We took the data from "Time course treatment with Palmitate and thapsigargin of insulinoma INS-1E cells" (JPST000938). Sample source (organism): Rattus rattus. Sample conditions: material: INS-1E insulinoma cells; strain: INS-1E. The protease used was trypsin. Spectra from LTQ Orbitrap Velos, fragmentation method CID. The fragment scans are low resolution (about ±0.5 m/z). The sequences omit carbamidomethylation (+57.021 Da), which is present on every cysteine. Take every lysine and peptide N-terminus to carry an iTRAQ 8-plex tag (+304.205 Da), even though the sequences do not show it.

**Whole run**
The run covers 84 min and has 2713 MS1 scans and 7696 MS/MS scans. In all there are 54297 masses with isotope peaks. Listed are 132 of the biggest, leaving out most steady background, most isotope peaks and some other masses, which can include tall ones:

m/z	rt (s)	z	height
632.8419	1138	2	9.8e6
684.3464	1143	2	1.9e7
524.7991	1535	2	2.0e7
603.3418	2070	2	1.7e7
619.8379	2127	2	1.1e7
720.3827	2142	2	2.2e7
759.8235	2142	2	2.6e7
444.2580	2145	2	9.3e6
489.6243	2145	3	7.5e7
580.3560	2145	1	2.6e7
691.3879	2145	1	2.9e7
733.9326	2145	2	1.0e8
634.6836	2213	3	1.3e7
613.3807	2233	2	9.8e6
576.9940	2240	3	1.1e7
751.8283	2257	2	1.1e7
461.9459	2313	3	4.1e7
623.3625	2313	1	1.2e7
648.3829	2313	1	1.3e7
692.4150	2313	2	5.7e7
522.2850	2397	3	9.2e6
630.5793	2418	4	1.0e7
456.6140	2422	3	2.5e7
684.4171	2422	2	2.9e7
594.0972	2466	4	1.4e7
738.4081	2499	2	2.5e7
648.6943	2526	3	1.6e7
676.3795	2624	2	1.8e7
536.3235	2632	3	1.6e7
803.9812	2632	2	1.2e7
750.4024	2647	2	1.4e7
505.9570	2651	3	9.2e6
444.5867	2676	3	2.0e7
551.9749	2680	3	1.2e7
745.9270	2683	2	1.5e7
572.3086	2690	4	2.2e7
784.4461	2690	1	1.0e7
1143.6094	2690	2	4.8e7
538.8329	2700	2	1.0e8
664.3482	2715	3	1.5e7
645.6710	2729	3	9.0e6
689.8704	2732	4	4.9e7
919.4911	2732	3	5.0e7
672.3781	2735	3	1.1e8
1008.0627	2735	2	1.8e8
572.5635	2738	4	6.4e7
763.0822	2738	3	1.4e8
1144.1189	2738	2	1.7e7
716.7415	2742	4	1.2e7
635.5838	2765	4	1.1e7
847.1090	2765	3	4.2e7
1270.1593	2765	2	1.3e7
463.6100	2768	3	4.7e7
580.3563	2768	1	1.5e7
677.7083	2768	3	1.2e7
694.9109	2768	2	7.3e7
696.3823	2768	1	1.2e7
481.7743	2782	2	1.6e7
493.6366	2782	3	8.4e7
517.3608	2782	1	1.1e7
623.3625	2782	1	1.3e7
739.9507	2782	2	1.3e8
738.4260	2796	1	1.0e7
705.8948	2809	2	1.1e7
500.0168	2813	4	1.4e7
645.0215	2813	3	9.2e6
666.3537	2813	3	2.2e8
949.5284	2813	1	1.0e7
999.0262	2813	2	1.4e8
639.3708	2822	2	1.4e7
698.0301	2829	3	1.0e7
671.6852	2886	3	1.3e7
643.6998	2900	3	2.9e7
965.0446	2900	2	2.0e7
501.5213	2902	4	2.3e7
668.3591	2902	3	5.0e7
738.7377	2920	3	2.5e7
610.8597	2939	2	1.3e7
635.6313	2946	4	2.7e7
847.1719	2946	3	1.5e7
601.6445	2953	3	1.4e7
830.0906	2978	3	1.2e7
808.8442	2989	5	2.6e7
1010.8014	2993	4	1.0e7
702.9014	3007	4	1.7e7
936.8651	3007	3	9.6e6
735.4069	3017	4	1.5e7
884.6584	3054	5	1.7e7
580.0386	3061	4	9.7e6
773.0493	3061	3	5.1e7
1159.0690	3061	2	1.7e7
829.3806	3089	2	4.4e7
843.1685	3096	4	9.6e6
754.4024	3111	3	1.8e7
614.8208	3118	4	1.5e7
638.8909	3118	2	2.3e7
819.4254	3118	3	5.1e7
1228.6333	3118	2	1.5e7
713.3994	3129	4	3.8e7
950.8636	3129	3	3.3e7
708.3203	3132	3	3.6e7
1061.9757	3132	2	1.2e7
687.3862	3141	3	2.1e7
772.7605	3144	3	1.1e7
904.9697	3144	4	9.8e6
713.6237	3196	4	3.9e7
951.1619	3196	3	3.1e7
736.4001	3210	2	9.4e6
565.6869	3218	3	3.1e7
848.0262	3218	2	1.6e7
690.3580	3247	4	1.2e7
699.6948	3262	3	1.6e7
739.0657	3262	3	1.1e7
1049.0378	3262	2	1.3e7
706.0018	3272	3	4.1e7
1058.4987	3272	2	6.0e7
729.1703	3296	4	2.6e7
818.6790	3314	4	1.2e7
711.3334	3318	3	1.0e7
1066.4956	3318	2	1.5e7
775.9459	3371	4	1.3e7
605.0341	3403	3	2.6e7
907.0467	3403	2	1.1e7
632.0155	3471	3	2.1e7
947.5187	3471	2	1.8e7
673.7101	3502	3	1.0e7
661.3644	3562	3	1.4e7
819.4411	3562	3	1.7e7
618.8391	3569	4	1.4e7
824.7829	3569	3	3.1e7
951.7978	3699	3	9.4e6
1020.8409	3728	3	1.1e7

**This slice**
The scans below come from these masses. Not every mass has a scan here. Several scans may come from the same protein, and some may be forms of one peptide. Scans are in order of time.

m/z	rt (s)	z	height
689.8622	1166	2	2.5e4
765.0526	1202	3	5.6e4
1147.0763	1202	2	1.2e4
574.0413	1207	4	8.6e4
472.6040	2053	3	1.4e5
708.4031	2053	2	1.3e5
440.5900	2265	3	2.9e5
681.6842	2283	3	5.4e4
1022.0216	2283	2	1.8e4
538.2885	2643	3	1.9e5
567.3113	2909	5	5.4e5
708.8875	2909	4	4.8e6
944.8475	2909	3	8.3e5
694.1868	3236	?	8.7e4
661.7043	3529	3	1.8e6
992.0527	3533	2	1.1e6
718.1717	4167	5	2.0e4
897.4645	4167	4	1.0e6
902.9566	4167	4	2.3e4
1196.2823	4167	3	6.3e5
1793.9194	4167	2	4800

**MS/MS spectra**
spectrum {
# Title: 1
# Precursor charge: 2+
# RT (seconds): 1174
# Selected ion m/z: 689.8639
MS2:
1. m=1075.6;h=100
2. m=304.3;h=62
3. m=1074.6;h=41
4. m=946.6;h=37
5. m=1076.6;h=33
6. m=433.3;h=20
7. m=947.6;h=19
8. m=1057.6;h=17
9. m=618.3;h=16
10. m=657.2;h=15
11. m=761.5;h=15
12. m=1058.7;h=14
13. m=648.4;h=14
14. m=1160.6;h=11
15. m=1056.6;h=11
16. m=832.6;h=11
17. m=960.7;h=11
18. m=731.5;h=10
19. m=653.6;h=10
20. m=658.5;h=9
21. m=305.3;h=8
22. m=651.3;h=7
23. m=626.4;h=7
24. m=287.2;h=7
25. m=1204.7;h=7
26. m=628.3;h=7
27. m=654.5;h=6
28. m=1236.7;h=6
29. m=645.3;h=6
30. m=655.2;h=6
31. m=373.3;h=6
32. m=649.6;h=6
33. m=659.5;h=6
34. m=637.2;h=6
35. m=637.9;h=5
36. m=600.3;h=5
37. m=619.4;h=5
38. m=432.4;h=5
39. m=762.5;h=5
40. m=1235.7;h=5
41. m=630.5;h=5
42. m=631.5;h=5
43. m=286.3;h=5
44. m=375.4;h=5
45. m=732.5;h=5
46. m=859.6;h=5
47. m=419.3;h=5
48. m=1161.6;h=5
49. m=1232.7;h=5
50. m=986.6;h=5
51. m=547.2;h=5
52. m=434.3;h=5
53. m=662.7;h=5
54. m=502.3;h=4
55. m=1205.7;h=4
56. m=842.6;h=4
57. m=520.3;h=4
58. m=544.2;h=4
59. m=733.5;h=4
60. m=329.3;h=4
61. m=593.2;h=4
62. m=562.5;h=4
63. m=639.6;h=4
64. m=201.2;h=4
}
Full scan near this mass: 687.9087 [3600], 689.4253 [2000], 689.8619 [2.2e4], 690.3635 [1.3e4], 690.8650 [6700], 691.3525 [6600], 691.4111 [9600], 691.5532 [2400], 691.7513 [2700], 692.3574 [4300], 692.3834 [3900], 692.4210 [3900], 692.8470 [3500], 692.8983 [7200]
Suggested sequence: QSQLAQDER
Conf.: very strong
Matched peaks:
1075.6  b7
304.3  y2
946.6  y8
1076.6  b7+i
433.3  b1
947.6  y8+i
1057.6  b7-H2O
618.3  y5
761.5  b4
648.4  b3
832.6  b5
960.7  b6
731.5  y6
287.2  y2-NH3
1204.7  b8
649.6  b3+i
600.3  y5-H2O
619.4  y5+i
762.5  b4+i
630.5  b3-H2O
286.3  y2-H2O
732.5  y6+i
859.6  y7
419.3  y3
547.2  y4
434.3  b1+i
502.3  b2-H2O
1205.7  b8+i
520.3  b2

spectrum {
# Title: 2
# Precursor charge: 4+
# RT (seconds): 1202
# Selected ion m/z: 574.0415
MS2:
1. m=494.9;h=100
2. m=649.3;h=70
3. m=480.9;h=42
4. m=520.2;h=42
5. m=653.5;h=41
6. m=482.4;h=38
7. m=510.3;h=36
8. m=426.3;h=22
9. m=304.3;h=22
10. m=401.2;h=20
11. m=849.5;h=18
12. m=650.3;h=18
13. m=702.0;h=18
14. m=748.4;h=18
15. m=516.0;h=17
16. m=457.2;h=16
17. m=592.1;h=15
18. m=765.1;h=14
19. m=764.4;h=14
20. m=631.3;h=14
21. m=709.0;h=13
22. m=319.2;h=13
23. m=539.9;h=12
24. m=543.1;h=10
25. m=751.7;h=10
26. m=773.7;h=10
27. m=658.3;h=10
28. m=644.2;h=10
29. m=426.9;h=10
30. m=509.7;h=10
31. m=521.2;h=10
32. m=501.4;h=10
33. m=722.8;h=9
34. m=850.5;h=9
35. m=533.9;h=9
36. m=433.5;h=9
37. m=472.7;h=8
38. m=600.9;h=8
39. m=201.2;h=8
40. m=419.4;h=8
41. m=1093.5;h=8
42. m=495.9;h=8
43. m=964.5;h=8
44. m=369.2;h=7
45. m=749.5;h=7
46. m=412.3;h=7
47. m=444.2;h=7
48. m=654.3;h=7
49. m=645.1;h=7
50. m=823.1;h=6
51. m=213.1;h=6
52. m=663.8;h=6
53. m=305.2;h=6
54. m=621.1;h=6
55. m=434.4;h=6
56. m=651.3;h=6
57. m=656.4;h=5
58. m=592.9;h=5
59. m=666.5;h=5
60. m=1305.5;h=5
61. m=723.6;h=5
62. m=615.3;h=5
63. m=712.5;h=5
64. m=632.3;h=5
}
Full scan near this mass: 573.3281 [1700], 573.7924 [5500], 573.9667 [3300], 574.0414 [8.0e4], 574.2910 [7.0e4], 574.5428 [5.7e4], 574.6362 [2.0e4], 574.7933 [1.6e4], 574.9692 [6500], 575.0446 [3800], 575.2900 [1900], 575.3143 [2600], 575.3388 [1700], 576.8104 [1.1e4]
Suggested sequence: NKHPDEDTVESEER
Conf.: very strong
Matched peaks:
494.9  b3²⁺
649.3  y5
520.2  y4
653.5  y11²⁺
426.3  b2²⁺
304.3  y2
849.5  y7
650.3  y5+i
748.4  y6
516.0  b8³⁺
592.1  b10³⁺ or b5-H2O²⁺
764.4  b8-H2O²⁺
631.3  y5-H2O
773.7  b8²⁺
521.2  y4+i
722.8  b7²⁺
850.5  y7+i
600.9  b5²⁺
419.4  b1
1093.5  y9
964.5  y8
749.5  y6+i
823.1  b9²⁺
1305.5  y11

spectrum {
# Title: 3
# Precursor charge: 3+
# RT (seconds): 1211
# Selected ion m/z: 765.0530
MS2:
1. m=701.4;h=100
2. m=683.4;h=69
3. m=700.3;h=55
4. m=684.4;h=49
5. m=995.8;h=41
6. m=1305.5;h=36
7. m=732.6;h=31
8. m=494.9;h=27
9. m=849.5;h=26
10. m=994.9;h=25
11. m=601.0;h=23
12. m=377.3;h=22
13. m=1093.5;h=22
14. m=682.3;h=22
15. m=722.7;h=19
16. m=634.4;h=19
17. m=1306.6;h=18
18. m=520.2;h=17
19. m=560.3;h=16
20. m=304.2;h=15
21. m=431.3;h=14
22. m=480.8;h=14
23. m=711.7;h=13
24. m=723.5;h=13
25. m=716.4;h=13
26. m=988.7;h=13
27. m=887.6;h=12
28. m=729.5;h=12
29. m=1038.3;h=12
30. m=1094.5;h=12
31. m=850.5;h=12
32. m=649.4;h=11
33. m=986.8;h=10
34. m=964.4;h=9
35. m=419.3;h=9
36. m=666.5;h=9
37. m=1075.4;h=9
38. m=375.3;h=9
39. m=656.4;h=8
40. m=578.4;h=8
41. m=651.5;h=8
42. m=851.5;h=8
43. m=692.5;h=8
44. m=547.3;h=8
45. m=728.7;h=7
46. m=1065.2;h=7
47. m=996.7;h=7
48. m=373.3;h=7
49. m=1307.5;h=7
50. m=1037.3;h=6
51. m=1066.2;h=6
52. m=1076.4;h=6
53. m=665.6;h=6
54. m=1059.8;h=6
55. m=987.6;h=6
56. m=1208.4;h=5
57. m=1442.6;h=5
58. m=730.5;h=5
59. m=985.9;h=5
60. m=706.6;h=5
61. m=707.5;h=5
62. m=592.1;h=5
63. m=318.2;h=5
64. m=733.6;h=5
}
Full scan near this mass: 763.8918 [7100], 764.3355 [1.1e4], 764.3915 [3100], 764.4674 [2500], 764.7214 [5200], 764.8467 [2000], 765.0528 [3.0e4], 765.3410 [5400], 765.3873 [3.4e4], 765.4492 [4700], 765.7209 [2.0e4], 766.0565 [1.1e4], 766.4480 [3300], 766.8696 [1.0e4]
The same neutral mass as scan 2, in a different charge state and at about the same time. Recurring here: scan 2's b7²⁺, y2, y4, y5, y7, y8, y9 and y11.
Suggested sequence: NKHPDEDTVESEER
Conf.: very strong
Matched peaks:
995.8  b12²⁺
1305.5  y11
494.9  b3²⁺
849.5  y7
601.0  b5²⁺
1093.5  y9
722.7  b7²⁺
1306.6  y11+i
520.2  y4
304.2  y2
988.7  b3
887.6  b10²⁺
1094.5  y9+i
850.5  y7+i
649.4  y5
986.8  b12-H2O²⁺
964.4  y8
419.3  b1
547.3  y9²⁺
665.6  b6²⁺
1442.6  y12

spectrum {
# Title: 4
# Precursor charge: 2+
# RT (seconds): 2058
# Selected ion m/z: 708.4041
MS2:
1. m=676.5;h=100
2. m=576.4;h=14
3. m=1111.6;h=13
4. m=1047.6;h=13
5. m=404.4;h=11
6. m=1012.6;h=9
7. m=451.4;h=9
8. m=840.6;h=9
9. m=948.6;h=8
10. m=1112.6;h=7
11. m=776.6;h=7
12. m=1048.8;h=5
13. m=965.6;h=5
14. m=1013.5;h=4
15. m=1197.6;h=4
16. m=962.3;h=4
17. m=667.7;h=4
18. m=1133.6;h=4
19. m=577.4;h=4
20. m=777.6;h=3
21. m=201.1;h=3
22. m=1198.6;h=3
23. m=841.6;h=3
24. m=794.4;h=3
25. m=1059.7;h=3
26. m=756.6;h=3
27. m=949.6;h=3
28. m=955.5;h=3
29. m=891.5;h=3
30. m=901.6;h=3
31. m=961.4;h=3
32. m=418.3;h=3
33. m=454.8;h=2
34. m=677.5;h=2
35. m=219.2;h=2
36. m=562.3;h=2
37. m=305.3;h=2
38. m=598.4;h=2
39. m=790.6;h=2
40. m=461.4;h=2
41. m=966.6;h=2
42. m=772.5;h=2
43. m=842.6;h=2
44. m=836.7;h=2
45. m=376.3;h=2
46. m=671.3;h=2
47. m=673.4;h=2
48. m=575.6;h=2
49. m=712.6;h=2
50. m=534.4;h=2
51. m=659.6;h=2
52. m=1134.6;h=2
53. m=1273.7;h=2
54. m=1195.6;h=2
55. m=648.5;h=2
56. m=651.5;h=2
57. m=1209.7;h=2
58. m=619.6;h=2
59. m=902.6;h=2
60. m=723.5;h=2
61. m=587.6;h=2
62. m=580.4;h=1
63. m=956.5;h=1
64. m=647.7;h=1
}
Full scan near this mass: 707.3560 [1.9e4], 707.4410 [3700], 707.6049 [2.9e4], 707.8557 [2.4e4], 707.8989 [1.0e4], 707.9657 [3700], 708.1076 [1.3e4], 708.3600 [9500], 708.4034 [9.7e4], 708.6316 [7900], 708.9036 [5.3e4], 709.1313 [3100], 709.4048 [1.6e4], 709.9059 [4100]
Suggested sequence: VGDM[Oxidation]LEK
Conf.: very strong
Matched peaks:
676.5  y3-NH3
576.4  b3
404.4  b1
1012.6  y6
451.4  y1
840.6  y4
965.6  b6
1013.5  y6+i
577.4  b3+i
841.6  y4+i
955.5  y5
677.5  y3-NH3+i
562.3  y2-H2O
966.6  b6+i
723.5  b4
580.4  y2
956.5  y5+i

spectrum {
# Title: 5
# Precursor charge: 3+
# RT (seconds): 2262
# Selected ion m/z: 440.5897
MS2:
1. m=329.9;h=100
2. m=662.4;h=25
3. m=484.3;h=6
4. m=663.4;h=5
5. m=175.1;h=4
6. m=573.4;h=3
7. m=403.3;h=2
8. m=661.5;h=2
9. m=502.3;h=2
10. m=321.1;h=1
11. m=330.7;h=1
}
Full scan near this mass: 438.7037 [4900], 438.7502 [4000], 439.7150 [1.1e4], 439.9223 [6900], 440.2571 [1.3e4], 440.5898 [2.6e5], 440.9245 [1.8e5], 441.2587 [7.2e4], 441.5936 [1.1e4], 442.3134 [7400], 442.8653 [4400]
Suggested sequence: EIDVRLDR
Conf.: moderate
Alternatives: EIDVRIDR - very weak
Matched peaks (first sequence):
329.9  y5²⁺
662.4  b3
663.4  b3+i
175.1  y1
573.4  b7²⁺
403.3  y3

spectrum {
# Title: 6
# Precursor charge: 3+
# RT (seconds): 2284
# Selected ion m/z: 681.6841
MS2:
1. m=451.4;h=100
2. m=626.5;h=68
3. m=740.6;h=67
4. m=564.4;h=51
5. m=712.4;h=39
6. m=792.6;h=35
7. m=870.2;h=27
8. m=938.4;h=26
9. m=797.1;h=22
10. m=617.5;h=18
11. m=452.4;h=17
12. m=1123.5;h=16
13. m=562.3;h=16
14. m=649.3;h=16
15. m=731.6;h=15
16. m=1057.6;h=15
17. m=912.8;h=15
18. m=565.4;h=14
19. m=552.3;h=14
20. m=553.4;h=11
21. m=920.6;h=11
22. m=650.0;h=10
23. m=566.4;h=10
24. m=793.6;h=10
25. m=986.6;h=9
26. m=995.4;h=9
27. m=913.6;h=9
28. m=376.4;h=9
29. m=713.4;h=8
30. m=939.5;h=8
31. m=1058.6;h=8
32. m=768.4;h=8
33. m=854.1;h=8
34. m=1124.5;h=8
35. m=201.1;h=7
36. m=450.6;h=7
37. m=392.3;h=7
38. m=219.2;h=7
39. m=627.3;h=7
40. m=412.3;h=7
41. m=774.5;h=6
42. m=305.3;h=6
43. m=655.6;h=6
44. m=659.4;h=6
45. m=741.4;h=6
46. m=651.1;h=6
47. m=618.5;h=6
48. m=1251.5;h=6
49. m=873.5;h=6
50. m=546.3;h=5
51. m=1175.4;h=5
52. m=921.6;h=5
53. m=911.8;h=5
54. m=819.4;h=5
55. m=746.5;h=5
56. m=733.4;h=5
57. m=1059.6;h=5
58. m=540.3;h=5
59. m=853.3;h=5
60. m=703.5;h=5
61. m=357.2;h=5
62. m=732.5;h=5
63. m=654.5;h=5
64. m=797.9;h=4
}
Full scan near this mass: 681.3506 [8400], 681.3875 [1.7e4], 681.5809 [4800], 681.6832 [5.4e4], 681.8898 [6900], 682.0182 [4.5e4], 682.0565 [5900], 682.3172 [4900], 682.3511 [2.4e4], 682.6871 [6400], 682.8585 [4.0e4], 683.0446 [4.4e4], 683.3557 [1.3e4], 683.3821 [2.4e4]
Suggested sequence: SCCPEGQQLDIK
Conf.: very strong
Matched peaks:
451.4  y1
626.5  b8²⁺
740.6  b10²⁺
564.4  y2
712.4  b3
792.6  y4
938.4  b5
797.1  b11²⁺
617.5  b8-H2O²⁺
452.4  y1+i
1123.5  b7
562.3  b7²⁺
731.6  b10-H2O²⁺
565.4  y2+i
552.3  b2
920.6  y5
793.6  y4+i
995.4  b6
713.4  b3+i
939.5  b5+i
1124.5  b7+i
392.3  b1
774.5  y4-H2O
1251.5  b8
921.6  y5+i
746.5  y10²⁺

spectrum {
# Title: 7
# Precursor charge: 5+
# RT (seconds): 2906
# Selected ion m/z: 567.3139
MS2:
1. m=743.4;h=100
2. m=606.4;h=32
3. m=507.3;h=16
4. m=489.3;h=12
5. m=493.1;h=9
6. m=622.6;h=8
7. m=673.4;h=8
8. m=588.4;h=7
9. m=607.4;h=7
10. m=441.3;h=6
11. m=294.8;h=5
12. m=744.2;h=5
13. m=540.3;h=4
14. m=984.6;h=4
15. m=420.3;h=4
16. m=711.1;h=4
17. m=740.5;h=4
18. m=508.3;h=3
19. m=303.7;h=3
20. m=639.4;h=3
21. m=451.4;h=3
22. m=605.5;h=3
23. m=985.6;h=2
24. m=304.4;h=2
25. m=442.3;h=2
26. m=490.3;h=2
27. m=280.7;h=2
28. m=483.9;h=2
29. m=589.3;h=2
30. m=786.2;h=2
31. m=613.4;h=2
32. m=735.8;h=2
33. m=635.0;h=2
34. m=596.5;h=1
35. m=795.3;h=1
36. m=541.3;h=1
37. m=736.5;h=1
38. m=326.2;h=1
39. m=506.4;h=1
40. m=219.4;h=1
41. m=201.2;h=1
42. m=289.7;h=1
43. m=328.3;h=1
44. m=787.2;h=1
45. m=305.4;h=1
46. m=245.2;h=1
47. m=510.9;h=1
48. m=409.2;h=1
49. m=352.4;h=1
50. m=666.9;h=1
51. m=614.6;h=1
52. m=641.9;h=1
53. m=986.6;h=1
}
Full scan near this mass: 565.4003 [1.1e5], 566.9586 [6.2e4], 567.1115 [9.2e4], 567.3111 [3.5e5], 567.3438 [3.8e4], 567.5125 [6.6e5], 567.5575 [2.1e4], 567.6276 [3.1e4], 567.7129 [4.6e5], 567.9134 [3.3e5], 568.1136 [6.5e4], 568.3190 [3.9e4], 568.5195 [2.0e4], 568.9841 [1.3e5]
Suggested sequence: DSVPLDDQEKLPFTVVHER
Conf.: very strong
Matched peaks:
743.4  y16³⁺
606.4  b3
507.3  b2
489.3  b2-H2O
493.1  y8²⁺
588.4  b3-H2O
607.4  b3+i
441.3  y3
540.3  y4
984.6  y8
420.3  b1
711.1  y15³⁺
740.5  y6
508.3  b2+i
303.7  b3²⁺
639.4  y5
985.6  y8+i
442.3  y3+i
490.3  b2-H2O+i
589.3  b3-H2O+i
541.3  y4+i

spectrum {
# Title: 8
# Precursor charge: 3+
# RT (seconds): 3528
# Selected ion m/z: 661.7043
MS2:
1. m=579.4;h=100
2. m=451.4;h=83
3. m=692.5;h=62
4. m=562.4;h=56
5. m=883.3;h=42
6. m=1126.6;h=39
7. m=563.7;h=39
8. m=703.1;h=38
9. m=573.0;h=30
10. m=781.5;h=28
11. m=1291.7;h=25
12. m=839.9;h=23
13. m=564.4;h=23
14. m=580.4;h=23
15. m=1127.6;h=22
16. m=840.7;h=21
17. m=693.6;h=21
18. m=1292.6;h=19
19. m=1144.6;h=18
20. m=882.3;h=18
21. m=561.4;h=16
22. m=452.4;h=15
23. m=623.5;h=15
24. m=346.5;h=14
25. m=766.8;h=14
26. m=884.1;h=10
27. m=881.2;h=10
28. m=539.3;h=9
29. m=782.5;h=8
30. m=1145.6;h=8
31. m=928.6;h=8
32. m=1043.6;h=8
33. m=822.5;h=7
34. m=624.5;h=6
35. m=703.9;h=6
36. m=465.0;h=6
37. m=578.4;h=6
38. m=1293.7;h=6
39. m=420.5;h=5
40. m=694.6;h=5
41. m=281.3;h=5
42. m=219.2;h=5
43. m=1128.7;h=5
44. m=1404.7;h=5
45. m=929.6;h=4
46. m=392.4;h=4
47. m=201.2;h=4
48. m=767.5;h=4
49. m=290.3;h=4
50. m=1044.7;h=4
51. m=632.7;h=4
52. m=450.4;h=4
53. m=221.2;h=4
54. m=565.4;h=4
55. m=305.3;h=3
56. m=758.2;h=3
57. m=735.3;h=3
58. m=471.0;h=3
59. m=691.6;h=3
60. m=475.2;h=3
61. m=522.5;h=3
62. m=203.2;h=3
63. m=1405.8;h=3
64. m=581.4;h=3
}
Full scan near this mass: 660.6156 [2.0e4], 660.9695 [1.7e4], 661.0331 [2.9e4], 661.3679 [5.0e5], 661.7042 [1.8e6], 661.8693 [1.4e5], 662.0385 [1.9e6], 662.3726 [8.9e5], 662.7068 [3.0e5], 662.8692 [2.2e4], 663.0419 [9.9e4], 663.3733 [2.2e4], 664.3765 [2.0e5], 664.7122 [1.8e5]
Suggested sequence: SFIEFDTFIQK
Conf.: very strong
Matched peaks:
579.4  y2
451.4  y1
692.5  y3
562.4  y2-NH3
1126.6  b7-H2O
563.7  b7-H2O²⁺
703.1  b9²⁺
573.0  b7²⁺
781.5  b4
1291.7  b8
580.4  y2+i
1127.6  b7-H2O+i
693.6  y3+i
1292.6  b8+i
1144.6  b7
561.4  y2-H2O
452.4  y1+i
766.8  b10²⁺
539.3  b2
782.5  b4+i
1145.6  b7+i
928.6  b5
1043.6  b6
822.5  y4-NH3
465.0  b5²⁺
420.5  y4²⁺
1404.7  b9
929.6  b5+i
392.4  b1
290.3  y2²⁺
1044.7  b6+i
758.2  b10-H2O²⁺
471.0  y5²⁺
522.5  b6²⁺
1405.8  b9+i

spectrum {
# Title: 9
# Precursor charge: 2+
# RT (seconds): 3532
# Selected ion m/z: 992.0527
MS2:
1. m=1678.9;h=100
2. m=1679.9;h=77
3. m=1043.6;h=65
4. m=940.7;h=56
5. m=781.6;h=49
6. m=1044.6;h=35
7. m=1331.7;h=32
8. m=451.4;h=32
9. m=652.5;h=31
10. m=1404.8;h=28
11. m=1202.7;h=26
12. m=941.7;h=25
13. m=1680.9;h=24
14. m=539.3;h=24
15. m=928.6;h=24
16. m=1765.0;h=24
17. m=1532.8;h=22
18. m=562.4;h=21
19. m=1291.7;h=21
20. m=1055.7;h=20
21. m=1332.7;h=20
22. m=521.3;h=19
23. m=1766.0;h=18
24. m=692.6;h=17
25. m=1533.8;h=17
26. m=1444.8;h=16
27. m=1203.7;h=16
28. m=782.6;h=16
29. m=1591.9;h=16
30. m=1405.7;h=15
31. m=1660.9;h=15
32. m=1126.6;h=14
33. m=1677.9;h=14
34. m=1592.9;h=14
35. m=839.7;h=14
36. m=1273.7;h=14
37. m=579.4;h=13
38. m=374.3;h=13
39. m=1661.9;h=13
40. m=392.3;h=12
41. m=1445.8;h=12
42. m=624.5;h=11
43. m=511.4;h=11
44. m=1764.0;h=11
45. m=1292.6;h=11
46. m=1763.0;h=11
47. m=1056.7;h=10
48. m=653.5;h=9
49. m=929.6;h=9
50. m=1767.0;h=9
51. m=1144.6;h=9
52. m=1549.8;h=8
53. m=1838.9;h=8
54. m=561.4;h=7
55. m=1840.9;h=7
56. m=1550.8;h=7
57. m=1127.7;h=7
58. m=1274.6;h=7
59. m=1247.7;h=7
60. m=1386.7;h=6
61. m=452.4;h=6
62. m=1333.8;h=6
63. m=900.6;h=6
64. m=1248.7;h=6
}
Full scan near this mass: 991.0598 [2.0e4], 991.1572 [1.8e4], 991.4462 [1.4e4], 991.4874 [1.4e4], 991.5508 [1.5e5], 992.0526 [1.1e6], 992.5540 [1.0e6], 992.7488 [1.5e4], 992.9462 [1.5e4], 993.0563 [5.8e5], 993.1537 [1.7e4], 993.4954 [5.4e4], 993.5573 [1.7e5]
The same neutral mass as scan 8, in a different charge state and at about the same time. Shared peaks include scan 8's b5, b6, b7, b8, b9, y1, y2 and y3.
Suggested sequence: SFIEFDTFIQK
Conf.: very strong
Matched peaks:
1043.6  b6
940.7  y5
781.6  b4
1044.6  b6+i
1331.7  y8
451.4  y1
652.5  b3
1404.8  b9
1202.7  y7
941.7  y5+i
539.3  b2
928.6  b5
1532.8  b10
562.4  y2-NH3
1291.7  b8
1055.7  y6
1332.7  y8+i
521.3  b2-H2O
692.6  y3
1533.8  b10+i
1444.8  y9
1203.7  y7+i
782.6  b4+i
1591.9  y10
1405.7  b9+i
1126.6  b7-H2O
1592.9  y10+i
839.7  y4
1273.7  b8-H2O
579.4  y2
392.3  b1
1445.8  y9+i
624.5  a3
511.4  a2
1292.6  b8+i
1056.7  y6+i
653.5  b3+i
929.6  b5+i
1144.6  b7
561.4  y2-H2O
1274.6  b8-H2O+i
1386.7  b9-H2O
452.4  y1+i
900.6  a5

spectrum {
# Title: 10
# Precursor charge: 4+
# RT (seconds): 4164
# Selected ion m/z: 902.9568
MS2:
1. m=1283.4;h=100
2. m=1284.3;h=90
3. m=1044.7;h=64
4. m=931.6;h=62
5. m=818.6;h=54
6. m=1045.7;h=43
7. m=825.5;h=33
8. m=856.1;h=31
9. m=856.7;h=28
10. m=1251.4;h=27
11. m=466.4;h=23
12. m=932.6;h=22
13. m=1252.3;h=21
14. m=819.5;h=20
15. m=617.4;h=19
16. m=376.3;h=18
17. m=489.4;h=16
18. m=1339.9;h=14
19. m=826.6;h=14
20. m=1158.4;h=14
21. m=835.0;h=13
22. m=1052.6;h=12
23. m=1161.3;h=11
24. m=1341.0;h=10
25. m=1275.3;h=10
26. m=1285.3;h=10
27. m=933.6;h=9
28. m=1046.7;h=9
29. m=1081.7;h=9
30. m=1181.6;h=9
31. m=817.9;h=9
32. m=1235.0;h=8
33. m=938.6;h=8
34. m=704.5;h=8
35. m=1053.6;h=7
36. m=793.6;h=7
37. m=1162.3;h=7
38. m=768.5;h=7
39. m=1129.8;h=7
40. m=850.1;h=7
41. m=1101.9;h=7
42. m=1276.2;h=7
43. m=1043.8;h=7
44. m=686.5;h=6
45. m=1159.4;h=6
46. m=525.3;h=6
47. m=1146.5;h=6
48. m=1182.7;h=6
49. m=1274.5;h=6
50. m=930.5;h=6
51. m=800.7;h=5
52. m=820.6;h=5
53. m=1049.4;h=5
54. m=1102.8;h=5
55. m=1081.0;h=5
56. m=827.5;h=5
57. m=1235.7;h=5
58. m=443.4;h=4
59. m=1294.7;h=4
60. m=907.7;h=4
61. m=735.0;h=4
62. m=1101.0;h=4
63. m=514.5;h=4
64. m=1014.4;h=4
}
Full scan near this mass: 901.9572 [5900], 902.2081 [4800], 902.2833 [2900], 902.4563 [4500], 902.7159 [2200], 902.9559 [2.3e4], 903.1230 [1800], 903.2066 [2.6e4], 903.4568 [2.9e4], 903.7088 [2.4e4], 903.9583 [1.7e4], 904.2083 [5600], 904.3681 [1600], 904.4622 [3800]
Suggested sequence: ALQSNILPFCDEVM[Oxidation]QLLLENLGNENVHR with a sodium ion in place of a proton (+21.982 Da); the site is not settled
Conf.: strong
Matched peaks:
1283.4  y21²⁺
1044.7  b7
931.6  b6
818.6  b5
1045.7  b7+i
825.5  y7
856.1  y21³⁺
466.4  b6²⁺
932.6  b6+i
819.5  b5+i
617.4  b3
376.3  b1
489.4  b2
1339.9  y22²⁺
826.6  y7+i
1158.4  b17²⁺
1052.6  y9
1161.3  y19²⁺
1181.6  y10
1235.0  y20²⁺
938.6  y8
704.5  b4
1053.6  y9+i
768.5  y6
1101.9  b16²⁺
686.5  b4-H2O
525.3  y4
1182.7  y10+i
1081.0  y18²⁺
1294.7  y11

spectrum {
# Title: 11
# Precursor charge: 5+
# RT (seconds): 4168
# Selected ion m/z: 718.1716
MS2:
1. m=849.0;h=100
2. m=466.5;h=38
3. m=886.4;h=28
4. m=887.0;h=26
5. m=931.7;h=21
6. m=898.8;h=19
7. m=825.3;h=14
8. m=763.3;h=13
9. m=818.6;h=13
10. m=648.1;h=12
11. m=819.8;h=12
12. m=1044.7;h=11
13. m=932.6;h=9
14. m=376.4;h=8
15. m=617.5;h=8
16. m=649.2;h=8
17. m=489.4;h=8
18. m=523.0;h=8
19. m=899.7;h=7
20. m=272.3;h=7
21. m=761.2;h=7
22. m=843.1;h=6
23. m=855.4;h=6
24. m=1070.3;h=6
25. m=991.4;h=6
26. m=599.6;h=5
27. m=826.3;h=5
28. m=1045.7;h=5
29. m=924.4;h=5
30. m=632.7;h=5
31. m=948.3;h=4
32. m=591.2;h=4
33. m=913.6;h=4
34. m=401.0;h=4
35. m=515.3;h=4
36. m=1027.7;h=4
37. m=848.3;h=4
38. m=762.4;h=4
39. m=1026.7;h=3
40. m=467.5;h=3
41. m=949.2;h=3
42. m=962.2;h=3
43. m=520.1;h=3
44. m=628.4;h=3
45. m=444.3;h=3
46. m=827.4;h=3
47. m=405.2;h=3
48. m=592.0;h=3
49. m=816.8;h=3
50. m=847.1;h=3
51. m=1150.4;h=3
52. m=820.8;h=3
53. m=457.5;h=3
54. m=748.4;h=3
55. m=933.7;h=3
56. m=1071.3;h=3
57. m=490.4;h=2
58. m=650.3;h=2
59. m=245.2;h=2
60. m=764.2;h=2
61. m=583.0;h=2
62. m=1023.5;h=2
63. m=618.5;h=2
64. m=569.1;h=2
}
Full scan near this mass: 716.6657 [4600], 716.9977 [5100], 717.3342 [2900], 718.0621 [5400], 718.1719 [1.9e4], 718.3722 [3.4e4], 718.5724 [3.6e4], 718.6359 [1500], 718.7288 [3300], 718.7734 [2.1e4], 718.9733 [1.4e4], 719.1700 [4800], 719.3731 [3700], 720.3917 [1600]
Against scan 10, this peptide measures about 21.98 Da lighter. The peaks in common include scan 10's b1, b2, b3, b5, b6, b6²⁺ and b7. Moved by the same mass, divided by the ion's charge: scan 10's y18²⁺ to 1070.3.
Suggested sequence: ALQSNILPFCDEVM[Oxidation]QLLLENLGNENVHR
Conf.: very strong
Matched peaks:
466.5  b6²⁺
886.4  y22³⁺
931.7  b6
898.8  y15²⁺
825.3  y7 or y14²⁺
818.6  b5
648.1  y11²⁺
1044.7  b7
932.6  b6+i
376.4  b1
617.5  b3
489.4  b2
1070.3  y18²⁺
1045.7  b7+i
913.6  b6-H2O
1026.7  b7-H2O
490.4  b2+i
618.5  b3+i

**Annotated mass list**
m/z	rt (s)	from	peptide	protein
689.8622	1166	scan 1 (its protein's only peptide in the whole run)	QSQLAQDER	Ube4b (rests on one peptide)
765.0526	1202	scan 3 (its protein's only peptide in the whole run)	NKHPDEDTVESEER	Ppp4r2 (rests on one peptide)
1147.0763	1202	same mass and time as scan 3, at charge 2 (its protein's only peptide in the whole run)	NKHPDEDTVESEER	Ppp4r2 (rests on one peptide)
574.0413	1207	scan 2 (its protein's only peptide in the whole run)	NKHPDEDTVESEER	Ppp4r2 (rests on one peptide)
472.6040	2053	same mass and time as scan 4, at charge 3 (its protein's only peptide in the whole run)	VGDM[Oxidation]LEK	Pcid2 (rests on one peptide)
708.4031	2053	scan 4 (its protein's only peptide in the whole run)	VGDM[Oxidation]LEK	Pcid2 (rests on one peptide)
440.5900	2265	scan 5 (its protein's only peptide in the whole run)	EIDVRLDR (I or L uncertain)	Myef2 (rests on one peptide)
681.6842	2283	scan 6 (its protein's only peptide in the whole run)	SCCPEGQQLDIK	Eif2d (rests on one peptide)
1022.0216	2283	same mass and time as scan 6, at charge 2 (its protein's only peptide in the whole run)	SCCPEGQQLDIK	Eif2d (rests on one peptide)
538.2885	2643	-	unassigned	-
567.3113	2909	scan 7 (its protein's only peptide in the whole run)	DSVPLDDQEKLPFTVVHER	Pigs (rests on one peptide)
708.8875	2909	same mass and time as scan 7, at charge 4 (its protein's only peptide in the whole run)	DSVPLDDQEKLPFTVVHER	Pigs (rests on one peptide)
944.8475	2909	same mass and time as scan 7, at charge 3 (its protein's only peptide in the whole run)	DSVPLDDQEKLPFTVVHER	Pigs (rests on one peptide)
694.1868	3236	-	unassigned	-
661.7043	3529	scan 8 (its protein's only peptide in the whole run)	SFIEFDTFIQK	Sec22b (rests on one peptide)
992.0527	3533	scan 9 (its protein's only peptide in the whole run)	SFIEFDTFIQK	Sec22b (rests on one peptide)
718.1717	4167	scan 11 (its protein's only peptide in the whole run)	ALQSNILPFCDEVM[Oxidation]QLLLENLGNENVHR	Kpnb1 (rests on one peptide)
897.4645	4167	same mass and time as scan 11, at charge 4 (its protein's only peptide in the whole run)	ALQSNILPFCDEVM[Oxidation]QLLLENLGNENVHR	Kpnb1 (rests on one peptide)
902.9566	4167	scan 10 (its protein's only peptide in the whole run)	ALQSNILPFCDEVM[Oxidation]QLLLENLGNENVHR with a sodium ion in place of a proton (+21.982 Da); the site is not settled	Kpnb1 (rests on one peptide)
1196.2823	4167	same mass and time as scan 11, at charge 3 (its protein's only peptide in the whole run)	ALQSNILPFCDEVM[Oxidation]QLLLENLGNENVHR	Kpnb1 (rests on one peptide)
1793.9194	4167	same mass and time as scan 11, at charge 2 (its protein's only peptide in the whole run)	ALQSNILPFCDEVM[Oxidation]QLLLENLGNENVHR	Kpnb1 (rests on one peptide)